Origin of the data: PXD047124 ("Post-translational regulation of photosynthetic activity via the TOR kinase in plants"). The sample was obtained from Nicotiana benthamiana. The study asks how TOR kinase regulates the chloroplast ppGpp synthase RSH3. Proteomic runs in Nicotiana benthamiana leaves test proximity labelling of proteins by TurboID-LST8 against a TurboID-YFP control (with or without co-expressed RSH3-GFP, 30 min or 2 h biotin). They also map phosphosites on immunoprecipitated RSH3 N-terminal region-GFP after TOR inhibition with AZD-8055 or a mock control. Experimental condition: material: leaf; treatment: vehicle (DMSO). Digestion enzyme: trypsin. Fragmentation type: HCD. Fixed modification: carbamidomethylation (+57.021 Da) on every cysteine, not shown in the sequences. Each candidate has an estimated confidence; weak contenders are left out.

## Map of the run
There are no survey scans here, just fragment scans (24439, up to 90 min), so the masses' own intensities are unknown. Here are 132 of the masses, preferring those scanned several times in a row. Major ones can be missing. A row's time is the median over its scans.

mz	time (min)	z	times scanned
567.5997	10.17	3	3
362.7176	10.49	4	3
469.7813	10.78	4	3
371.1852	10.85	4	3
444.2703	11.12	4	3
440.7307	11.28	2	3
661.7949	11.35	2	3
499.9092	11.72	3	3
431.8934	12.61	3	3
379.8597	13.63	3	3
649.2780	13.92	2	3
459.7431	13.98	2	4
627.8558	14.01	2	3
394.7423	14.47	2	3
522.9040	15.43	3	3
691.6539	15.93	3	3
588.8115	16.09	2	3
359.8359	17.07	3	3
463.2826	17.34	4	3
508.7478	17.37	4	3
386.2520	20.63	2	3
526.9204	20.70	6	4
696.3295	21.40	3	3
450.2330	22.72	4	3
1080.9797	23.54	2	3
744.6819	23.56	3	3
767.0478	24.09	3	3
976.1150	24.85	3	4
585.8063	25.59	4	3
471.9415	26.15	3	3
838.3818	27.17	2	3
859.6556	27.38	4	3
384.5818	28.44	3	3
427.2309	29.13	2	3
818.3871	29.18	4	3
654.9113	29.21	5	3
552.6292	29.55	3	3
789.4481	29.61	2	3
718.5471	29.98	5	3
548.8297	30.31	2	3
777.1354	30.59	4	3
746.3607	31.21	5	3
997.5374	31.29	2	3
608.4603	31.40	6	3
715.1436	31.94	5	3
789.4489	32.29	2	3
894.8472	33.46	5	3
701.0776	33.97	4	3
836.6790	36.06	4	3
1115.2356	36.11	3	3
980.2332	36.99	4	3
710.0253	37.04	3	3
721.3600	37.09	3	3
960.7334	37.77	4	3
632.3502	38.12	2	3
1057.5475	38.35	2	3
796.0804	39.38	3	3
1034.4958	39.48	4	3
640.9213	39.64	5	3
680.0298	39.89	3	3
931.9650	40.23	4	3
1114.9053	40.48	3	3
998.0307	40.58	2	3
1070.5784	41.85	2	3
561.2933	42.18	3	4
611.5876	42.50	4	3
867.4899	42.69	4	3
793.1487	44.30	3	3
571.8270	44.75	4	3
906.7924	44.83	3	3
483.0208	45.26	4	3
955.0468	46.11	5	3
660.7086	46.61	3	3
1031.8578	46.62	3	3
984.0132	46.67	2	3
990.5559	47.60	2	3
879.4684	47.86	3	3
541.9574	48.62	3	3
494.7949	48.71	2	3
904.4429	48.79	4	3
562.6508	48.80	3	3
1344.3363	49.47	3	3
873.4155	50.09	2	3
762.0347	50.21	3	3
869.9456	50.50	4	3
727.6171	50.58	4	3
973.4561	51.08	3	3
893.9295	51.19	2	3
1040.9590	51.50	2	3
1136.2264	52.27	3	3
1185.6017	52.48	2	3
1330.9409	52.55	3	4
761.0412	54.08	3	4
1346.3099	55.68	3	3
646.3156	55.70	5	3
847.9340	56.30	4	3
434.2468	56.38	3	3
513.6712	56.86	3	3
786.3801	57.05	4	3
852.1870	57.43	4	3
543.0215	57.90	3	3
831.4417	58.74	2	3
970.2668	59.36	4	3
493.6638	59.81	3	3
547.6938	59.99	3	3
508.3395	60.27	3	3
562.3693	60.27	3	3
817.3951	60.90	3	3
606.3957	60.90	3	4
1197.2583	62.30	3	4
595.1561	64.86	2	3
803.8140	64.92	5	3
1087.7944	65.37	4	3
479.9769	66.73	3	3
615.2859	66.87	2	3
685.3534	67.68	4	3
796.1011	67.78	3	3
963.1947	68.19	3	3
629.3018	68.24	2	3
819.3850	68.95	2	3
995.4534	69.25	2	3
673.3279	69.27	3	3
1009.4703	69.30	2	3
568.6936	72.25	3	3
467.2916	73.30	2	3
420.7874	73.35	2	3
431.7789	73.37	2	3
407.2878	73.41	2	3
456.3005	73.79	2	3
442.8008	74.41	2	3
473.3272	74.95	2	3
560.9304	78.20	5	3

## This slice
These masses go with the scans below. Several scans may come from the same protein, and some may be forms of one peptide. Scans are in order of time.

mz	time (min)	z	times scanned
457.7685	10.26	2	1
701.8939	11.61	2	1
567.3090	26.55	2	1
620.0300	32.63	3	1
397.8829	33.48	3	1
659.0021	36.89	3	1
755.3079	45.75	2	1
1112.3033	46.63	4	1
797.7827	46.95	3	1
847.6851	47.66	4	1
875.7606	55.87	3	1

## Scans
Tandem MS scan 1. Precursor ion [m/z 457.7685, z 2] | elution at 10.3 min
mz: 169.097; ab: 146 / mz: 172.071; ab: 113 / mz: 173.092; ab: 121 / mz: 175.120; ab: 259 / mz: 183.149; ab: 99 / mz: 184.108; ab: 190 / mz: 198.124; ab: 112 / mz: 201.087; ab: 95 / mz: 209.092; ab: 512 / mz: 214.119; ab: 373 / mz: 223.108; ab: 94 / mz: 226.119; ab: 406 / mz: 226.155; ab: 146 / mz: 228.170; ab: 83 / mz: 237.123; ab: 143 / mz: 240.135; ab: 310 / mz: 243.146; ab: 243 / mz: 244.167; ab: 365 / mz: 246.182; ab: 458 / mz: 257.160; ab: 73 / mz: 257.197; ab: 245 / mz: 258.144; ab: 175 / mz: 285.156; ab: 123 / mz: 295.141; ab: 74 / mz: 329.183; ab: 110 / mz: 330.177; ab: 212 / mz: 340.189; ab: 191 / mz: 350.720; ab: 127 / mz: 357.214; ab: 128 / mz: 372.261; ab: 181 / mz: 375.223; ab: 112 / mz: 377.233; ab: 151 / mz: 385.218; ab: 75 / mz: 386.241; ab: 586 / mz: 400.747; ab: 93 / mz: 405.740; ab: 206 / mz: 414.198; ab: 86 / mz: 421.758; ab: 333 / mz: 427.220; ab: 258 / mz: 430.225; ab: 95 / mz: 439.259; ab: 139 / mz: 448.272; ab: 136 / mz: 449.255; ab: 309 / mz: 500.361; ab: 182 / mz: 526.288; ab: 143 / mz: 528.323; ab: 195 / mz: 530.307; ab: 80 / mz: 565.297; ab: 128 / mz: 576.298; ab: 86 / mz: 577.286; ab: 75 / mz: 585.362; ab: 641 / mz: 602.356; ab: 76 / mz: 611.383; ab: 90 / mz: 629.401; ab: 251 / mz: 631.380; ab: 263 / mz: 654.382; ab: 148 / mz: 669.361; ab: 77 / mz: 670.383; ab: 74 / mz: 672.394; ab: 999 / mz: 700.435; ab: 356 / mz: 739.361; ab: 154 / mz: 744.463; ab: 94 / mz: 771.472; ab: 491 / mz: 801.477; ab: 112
Explained peaks: y6+ at 672.39, y5+ at 585.36, y2+ at 246.18, b2-NH3+ at 226.12, b4++ at 214.12, precursor-NH3++ at 449.26, int(SPIE) at 427.22, b2+ at 243.15, b3+ at 330.18, int(PIE) at 340.19, y6-H2O+ at 654.38, int(PIEV) at 439.26, y3-H2O+ at 357.21, y3+ at 375.22, y7++ at 400.75, y2-H2O+ at 228.17, b6+ at 669.36
Peptide: NKSPIEVK - 0.99

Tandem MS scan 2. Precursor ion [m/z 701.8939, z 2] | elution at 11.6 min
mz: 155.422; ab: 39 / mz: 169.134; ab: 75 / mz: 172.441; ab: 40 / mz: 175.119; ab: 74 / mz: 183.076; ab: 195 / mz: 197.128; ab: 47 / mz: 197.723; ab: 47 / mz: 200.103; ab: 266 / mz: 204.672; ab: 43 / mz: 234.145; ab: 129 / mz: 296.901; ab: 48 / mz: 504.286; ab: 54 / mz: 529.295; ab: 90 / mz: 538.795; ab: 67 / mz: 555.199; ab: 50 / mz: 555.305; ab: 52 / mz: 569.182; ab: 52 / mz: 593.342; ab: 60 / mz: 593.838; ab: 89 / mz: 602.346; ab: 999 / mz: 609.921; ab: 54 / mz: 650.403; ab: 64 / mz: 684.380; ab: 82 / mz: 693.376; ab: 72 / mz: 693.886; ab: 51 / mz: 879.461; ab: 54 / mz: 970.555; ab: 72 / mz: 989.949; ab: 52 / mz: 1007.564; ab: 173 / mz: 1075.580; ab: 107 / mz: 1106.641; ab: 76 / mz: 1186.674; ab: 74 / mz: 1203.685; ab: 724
Explained peaks: y10++ at 602.35, y10+ at 1203.69, b2+ at 200.10, b2-NH3+ at 183.08, y8+ at 1007.56, y2+ at 234.15, y10-NH3++ at 593.84, y9+ at 1106.64, int(PV-CO) at 169.13, precursor-NH3++ at 693.38, y5+ at 650.40, y10-H2O++ at 593.34, y8++ at 504.29, int(PV) at 197.13
Peptide: AQPVNKDRFISK - 0.90

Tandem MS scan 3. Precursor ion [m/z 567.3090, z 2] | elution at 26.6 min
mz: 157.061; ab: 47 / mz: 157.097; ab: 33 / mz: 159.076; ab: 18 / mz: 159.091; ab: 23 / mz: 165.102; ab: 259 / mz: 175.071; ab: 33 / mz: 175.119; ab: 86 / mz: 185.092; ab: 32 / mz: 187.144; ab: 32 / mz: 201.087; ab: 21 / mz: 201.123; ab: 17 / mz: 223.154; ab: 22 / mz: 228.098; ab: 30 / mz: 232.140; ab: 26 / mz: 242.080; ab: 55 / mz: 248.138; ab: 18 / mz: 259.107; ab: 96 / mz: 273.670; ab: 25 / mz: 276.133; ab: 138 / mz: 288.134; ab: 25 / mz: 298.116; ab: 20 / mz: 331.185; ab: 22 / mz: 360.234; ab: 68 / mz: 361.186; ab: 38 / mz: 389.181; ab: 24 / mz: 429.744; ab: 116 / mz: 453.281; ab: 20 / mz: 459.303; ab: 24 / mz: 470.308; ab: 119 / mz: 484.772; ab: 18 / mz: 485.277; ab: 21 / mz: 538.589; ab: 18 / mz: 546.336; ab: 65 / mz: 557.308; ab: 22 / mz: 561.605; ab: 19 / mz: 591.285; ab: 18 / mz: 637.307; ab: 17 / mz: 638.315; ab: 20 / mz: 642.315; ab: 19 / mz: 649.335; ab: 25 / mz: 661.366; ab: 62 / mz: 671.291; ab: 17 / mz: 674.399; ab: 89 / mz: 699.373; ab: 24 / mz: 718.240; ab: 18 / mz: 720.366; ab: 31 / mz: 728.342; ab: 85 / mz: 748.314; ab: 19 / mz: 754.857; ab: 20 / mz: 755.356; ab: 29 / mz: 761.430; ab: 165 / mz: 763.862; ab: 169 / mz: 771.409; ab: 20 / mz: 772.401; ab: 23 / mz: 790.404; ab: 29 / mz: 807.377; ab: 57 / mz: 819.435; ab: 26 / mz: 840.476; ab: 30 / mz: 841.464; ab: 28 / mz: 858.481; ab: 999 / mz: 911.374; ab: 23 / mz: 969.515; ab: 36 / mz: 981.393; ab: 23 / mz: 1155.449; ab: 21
Explained peaks: y8+ at 858.48, y7+ at 761.43, b2+ at 276.13, y4+ at 470.31, y8++ at 429.74, b2-NH3+ at 259.11, y6+ at 674.40, y1+ at 175.12, y9-NH3+ at 969.52, int(PS-CO) at 157.10, int(PS) at 185.09, y8-H2O+ at 840.48, int(PSGF) at 389.18, y9-H2O++ isotope at 485.28, y4-NH3+ at 453.28, a2+ at 248.14, y9-H2O++ at 484.77
Peptide: FQPSGFPVVR - 0.99

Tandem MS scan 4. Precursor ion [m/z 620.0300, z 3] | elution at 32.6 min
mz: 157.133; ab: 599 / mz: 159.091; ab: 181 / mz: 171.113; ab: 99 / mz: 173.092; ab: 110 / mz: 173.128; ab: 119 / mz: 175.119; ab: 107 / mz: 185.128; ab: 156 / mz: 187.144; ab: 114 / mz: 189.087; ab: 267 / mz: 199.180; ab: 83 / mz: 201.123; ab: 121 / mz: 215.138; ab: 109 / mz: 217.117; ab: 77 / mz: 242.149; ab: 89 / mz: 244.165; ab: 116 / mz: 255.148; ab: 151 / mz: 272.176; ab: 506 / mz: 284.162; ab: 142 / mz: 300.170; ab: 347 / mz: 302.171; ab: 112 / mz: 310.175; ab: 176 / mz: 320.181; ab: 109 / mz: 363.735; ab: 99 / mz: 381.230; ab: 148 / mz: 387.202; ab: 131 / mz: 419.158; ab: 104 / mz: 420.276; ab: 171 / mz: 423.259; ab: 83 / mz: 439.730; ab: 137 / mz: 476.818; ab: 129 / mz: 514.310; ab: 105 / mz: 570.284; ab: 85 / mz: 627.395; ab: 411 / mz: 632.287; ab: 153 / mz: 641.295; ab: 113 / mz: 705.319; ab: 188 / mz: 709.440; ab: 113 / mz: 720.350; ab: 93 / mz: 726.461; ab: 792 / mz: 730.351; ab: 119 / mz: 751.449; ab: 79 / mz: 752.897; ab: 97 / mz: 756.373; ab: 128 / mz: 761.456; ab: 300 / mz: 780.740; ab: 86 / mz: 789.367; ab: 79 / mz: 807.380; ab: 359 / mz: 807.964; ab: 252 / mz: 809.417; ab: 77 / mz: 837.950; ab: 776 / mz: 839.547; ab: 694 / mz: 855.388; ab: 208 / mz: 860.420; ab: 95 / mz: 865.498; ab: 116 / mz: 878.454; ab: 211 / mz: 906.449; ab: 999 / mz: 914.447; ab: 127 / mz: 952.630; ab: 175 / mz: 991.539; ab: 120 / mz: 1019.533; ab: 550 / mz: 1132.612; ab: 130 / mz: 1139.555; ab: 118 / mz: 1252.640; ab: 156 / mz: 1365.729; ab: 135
Explained peaks: b8+ at 906.45, y6+ at 726.46, y7+ at 839.55, b9+ at 1019.53, y5+ at 627.40, b7+ at 807.38, b14++ at 807.96, a8+ at 878.45, y8+ at 952.63, y7++ at 420.28, b10+ at 1132.61, y8++ at 476.82, a9+ at 991.54, y2+ at 244.17, y6-NH3+ at 709.44, y4+ at 514.31, y6++ at 363.74, b6+ at 720.35, b7-H2O+ at 789.37
Peptide: MFLRGDSVIIVLRNPK - 0.99

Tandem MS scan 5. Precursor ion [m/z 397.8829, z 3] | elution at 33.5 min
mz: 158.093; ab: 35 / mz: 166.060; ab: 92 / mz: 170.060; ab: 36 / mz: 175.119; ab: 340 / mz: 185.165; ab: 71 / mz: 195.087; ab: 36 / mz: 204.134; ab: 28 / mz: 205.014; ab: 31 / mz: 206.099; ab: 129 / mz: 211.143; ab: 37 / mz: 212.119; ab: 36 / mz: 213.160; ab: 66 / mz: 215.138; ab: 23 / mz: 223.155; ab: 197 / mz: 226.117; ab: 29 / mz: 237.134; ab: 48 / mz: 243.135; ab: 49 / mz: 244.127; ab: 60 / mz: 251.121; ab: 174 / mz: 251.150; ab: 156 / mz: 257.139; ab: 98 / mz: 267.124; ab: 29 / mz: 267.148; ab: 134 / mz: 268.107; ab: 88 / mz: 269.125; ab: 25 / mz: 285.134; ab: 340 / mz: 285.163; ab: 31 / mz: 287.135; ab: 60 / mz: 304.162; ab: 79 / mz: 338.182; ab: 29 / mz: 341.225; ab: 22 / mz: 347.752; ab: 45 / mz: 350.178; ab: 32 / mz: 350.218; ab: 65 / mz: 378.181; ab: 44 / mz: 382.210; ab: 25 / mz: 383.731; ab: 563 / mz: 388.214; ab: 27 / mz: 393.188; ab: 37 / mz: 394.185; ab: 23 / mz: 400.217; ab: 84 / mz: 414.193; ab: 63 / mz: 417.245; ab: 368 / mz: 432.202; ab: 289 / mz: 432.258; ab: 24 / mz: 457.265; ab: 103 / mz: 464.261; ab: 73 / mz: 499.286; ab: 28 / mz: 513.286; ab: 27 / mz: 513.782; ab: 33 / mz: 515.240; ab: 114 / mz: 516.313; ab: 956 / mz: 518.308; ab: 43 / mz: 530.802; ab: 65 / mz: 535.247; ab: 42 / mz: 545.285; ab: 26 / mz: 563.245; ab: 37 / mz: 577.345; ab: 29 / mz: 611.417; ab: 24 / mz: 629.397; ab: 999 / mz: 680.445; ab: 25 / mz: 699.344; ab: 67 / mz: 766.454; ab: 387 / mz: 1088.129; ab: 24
Explained peaks: y5+ at 629.40, y4+ at 516.31, y6++ at 383.73, y6+ at 766.45, y3+ at 417.25, y1+ at 175.12, int(FH) at 285.13, int(FFH) at 432.20, int(HI-CO) at 223.16, a2+ at 251.12, int(HI) at 251.15, y7++ at 457.27, int(FH-CO) at 257.14, y3-NH3+ at 400.22, y2+ at 304.16, int(IV-CO) at 185.17, int(IV) at 213.16, int(HIV) at 350.22, y8++ at 530.80, y2-NH3+ at 287.14, int(LE) at 243.14, a4+ at 535.25, b4+ at 563.25, y1-NH3+ at 158.09, y4-NH3+ at 499.29, int(FFHI) at 545.29, int(LE-CO) at 215.14
Peptide: MFFHIVLER - 0.99

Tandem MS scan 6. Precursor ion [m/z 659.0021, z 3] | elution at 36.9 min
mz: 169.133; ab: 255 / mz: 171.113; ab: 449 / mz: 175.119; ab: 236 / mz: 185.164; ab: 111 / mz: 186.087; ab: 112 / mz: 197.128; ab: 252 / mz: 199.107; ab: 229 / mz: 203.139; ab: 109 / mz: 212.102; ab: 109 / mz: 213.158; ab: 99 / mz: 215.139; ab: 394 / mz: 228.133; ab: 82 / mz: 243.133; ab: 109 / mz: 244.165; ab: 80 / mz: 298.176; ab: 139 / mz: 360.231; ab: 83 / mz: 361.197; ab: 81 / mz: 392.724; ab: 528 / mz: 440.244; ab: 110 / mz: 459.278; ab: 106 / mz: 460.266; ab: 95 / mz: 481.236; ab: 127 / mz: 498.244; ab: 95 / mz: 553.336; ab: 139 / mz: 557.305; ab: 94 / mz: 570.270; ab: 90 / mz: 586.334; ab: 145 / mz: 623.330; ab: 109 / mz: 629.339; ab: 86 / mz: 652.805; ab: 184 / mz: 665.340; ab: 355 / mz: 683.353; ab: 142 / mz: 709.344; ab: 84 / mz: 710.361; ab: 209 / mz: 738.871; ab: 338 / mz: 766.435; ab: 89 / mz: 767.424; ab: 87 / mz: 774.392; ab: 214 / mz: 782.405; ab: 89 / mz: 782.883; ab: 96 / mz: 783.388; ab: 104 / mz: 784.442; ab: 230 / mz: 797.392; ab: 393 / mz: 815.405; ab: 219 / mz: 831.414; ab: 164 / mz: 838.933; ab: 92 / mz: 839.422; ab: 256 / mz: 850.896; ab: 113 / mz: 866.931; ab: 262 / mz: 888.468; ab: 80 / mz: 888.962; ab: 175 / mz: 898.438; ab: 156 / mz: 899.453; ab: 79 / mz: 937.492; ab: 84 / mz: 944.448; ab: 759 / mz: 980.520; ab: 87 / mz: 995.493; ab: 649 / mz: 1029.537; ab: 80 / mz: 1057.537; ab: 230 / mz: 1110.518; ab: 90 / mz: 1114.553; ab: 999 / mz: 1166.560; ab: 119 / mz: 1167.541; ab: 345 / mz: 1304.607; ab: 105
Explained peaks: y6++ at 392.72, a2+ at 215.14, y11++ at 665.34, y12++ at 738.87, y15++ at 866.93, y1+ at 175.12, y6+ at 784.44, y13++ at 774.39, y14++ at 831.41, b5-H2O+ at 481.24, b2+ at 243.13, y3+ at 459.28, y9++ at 557.31, y6-H2O+ at 766.44
Peptide: ELANAFSELTDPLDQRR - 0.99

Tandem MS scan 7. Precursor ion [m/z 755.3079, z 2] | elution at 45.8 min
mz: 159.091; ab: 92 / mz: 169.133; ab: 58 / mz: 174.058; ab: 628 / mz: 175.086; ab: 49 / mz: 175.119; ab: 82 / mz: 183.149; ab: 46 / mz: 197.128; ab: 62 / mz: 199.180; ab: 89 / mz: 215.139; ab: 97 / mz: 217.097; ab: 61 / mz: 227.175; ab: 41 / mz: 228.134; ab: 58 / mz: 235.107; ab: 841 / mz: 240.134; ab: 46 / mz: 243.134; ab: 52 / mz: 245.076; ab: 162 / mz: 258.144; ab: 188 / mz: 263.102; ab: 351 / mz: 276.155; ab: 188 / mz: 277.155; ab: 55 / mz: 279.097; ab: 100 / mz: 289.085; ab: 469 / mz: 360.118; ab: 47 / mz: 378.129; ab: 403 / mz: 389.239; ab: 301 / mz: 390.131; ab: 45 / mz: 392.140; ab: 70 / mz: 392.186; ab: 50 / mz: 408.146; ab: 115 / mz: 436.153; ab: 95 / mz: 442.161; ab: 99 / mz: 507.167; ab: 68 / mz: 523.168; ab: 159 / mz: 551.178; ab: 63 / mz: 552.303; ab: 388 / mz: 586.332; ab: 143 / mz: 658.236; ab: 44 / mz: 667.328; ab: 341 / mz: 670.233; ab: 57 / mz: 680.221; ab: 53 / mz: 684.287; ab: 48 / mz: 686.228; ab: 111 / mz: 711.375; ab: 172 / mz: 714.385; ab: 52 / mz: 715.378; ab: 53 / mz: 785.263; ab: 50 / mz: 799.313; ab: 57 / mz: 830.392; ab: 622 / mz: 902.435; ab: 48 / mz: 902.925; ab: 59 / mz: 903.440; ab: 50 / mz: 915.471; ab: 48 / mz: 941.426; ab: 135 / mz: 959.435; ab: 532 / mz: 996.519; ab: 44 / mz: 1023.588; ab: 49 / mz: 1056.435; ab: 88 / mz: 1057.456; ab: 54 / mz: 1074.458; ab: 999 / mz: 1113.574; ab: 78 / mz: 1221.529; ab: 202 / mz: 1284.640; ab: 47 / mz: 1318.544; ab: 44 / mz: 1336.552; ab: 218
Explained peaks: y8+ at 1074.46, int(DF-CO) at 235.11, b1+ at 174.06, y6+ at 830.39, y7+ at 959.44, b2+ at 289.09, int(DFD) at 378.13, y4+ at 552.30, int(DF) at 263.10, y5+ at 667.33, y3+ at 389.24, y10+ at 1336.55, y9+ at 1221.53, y2-H2O+ at 258.14, y2+ at 276.16, int(DE) at 245.08, int(DEYD) at 523.17, y7-H2O+ at 941.43, int(YD) at 279.10, int(YDY) at 442.16, int(LE-CO) at 215.14, b3+ at 436.15, b4+ at 551.18, int(YL) at 277.16, b5+ at 680.22, int(LE) at 243.13, y10-H2O+ at 1318.54
Peptide: (ac)-MDFDEYDYLEK - 0.99

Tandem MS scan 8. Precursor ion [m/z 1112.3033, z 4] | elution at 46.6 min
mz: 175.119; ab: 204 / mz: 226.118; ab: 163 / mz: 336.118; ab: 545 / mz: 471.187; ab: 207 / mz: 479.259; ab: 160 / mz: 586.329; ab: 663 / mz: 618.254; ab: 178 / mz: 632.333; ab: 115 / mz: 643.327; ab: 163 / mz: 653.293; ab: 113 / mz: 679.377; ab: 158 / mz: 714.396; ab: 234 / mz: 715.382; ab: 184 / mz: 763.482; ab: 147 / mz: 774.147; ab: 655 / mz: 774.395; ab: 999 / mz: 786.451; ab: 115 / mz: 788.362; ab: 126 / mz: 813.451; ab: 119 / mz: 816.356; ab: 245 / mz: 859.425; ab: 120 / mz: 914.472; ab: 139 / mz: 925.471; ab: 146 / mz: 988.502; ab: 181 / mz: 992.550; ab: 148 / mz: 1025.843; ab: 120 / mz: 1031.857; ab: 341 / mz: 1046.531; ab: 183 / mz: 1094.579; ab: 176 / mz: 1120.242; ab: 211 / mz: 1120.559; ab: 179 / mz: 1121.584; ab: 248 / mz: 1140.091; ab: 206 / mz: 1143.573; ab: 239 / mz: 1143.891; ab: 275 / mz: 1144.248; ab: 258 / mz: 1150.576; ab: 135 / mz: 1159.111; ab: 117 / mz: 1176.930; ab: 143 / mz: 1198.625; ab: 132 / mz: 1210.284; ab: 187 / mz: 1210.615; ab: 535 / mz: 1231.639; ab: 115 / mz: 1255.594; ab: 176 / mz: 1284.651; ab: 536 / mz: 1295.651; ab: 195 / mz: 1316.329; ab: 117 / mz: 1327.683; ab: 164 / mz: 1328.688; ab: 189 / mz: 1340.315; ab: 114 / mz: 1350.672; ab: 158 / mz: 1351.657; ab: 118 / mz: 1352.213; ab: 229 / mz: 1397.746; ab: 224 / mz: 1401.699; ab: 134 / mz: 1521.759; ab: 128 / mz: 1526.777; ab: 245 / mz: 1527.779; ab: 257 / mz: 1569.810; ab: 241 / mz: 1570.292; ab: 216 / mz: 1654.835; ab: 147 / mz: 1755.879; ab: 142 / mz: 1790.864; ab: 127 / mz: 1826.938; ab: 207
Explained peaks: b3+ at 336.12, y10+ at 1284.65, y33+++ isotope at 1210.62, y12+ isotope at 1527.78, y9+ at 1121.58, b7+ at 816.36, y12+ at 1526.78, y31+++ at 1143.57, y24++ at 1352.21, y11+ at 1397.75, y15+ at 1826.94, y20++ at 1140.09, y1+ at 175.12, y33+++ at 1210.28, y28+++ at 1046.53, y8+ at 992.55, y13+ at 1654.84, y6+ at 763.48, y14+ at 1755.88, a7+ at 788.36
Peptide: YGDYFGITVAGYPEAHPDVIPANGIATQEIYENDLAYLKR as its M+2 isotope - 0.90

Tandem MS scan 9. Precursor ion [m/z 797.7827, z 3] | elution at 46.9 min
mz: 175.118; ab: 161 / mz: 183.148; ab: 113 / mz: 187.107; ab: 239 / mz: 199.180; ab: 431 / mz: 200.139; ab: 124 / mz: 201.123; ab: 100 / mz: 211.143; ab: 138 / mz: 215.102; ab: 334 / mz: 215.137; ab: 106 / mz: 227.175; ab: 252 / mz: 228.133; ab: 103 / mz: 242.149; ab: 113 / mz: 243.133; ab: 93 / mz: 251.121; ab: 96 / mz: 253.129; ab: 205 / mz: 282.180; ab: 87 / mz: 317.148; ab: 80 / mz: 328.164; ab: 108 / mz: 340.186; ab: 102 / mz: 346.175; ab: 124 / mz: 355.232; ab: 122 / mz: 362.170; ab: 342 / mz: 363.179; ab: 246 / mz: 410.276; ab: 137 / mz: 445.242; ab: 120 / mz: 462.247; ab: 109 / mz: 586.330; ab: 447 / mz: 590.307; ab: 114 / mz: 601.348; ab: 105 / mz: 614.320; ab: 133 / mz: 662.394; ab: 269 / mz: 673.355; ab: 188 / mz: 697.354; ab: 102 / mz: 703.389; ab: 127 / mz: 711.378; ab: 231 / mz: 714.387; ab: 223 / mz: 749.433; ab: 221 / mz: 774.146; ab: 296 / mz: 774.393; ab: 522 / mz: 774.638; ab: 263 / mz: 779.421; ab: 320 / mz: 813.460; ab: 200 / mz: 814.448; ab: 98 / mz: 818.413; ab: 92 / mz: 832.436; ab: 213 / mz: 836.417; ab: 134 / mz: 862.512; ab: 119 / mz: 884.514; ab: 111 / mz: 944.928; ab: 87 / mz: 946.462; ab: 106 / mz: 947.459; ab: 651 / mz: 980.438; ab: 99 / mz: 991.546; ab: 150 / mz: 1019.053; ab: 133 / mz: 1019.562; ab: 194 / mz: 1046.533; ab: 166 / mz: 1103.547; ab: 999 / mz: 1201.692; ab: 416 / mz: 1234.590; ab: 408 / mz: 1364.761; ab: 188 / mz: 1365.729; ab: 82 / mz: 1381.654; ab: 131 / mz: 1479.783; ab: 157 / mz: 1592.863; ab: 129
Explained peaks: a2+ at 199.18, y11+ at 1201.69, y6+ at 662.39, b2+ at 227.18, y7+ at 749.43, y2+ at 253.13, y18++ isotope at 1019.56, int(PTFVLD) at 673.36, y12+ at 1364.76, y13+ at 1479.78, y9+ at 991.55, int(PLAK) at 410.28, y18++ at 1019.05, y14+ at 1592.86, int(PTF) at 346.18, b3+ at 355.23, int(PTFV) at 445.24, y8+ at 862.51, int(PTF-H2O) at 328.16, y11++ at 601.35, int(PIE) at 340.19, int(PLA) at 282.18
Peptide: LLQPTFVLDYPIEISPLAKPH - 0.99

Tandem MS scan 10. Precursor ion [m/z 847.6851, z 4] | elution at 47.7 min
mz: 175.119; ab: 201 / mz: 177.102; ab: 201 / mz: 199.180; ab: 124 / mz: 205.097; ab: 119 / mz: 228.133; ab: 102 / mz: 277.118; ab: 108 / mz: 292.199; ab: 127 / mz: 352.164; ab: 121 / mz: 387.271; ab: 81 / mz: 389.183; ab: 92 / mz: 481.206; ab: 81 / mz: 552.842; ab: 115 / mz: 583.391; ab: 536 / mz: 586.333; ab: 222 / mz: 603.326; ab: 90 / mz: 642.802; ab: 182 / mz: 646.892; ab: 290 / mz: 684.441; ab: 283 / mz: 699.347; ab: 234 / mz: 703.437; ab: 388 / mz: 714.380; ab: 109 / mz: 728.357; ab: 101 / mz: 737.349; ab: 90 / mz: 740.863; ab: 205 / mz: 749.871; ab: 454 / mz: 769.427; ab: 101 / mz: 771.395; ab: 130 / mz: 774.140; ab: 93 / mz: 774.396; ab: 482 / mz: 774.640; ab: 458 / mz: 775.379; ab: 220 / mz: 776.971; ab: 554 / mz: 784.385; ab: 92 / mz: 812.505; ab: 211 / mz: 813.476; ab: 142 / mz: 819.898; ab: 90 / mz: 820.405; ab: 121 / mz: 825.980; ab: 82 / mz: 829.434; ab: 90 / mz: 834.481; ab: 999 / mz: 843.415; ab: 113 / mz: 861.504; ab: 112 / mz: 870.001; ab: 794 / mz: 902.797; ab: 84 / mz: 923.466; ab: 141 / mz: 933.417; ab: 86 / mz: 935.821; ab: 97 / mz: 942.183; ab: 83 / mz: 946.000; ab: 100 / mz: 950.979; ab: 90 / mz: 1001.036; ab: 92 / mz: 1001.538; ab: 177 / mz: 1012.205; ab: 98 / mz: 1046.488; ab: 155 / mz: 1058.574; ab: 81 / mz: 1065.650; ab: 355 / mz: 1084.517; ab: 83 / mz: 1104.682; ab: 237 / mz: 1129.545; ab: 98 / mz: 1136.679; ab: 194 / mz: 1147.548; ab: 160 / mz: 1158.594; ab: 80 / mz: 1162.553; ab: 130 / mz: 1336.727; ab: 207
Explained peaks: nothing assigned
Peptide: none found

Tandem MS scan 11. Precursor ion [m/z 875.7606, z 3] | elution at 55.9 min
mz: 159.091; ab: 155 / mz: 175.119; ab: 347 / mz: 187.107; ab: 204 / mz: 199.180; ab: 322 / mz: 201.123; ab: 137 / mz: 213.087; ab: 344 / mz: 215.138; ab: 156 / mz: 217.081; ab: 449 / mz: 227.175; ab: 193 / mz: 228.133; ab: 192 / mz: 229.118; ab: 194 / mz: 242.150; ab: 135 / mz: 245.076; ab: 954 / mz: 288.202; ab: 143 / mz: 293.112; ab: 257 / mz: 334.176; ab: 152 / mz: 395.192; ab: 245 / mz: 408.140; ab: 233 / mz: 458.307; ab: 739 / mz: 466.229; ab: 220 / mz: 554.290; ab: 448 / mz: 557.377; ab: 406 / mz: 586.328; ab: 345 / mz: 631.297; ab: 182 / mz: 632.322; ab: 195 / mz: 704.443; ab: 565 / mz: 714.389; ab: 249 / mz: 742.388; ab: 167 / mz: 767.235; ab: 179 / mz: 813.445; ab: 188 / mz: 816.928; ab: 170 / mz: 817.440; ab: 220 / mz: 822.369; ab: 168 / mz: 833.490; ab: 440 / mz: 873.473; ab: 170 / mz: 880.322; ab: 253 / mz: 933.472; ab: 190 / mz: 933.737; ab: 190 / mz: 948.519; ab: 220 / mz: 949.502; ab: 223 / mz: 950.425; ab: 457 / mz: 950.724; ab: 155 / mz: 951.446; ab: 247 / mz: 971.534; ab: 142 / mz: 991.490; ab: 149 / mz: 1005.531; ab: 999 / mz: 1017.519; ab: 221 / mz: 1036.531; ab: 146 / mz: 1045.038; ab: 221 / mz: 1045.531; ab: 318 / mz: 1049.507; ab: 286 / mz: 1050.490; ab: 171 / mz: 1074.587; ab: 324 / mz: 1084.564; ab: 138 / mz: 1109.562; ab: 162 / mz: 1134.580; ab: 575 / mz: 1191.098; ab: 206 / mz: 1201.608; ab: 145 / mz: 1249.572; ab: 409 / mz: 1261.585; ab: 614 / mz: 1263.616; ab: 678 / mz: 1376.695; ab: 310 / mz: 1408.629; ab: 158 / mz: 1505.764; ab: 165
Explained peaks: y11+ at 1261.59, y8+ at 950.43, y1+ at 175.12, y19++ at 1045.53, y9+ at 1049.51, b2+ at 187.11, y11++ at 631.30, y6+ at 822.37, y12+ at 1408.63, b3+ at 334.18
Peptide: SVFAMPETALGLFPDVGASYFYSR - 0.90

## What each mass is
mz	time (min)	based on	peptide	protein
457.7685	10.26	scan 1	NKSPIEVK	psaD
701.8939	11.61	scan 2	AQPVNKDRFISK	Small nuclear ribonucleoprotein Sm D2 (A0A1S4C4P7)
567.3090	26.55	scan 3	FQPSGFPVVR	Heterogeneous nuclear ribonucleoprotein H2 isoform X1 (A0A1U7WF09)
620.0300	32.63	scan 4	MFLRGDSVIIVLRNPK	Small nuclear ribonucleoprotein Sm D2 (A0A1S4C4P7)
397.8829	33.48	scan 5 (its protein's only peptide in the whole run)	MFFHIVLER	DNA-directed RNA polymerase subunit (A0A1U7WZN0) (rests on one peptide)
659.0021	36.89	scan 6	ELANAFSELTDPLDQRR	Lysine--tRNA ligase (A0A1S4ARI0)
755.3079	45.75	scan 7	(ac)-MDFDEYDYLEK	RNA-binding protein 39 (A0A1U7W8I2)
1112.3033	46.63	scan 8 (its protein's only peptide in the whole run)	YGDYFGITVAGYPEAHPDVIPANGIATQEIYENDLAYLKR as its M+2 isotope	a variant or close relative of Methylenetetrahydrofolate reductase (A0A1S4DQY5) (rests on one peptide)
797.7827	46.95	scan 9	LLQPTFVLDYPIEISPLAKPH	Lysine--tRNA ligase (A0A1S4ARI0)
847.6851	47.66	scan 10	unlabelled	-
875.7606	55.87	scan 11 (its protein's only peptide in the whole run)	SVFAMPETALGLFPDVGASYFYSR	3-hydroxyisobutyryl-CoA hydrolase (A0A1U7XXP1) (rests on one peptide)

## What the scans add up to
- Scans 2 and 4: 2 peptides of Small nuclear ribonucleoprotein Sm D2 (LOC107815122, A0A1S4C4P7, Nicotiana tabacum). These scans cover residues 81-108 of its 108 residues.
- Scans 6 and 9: 2 peptides of Lysine--tRNA ligase (LOC107800449, A0A1S4ARI0, Nicotiana tabacum). These scans cover residues 450-470 and 488-504 of its 592 residues.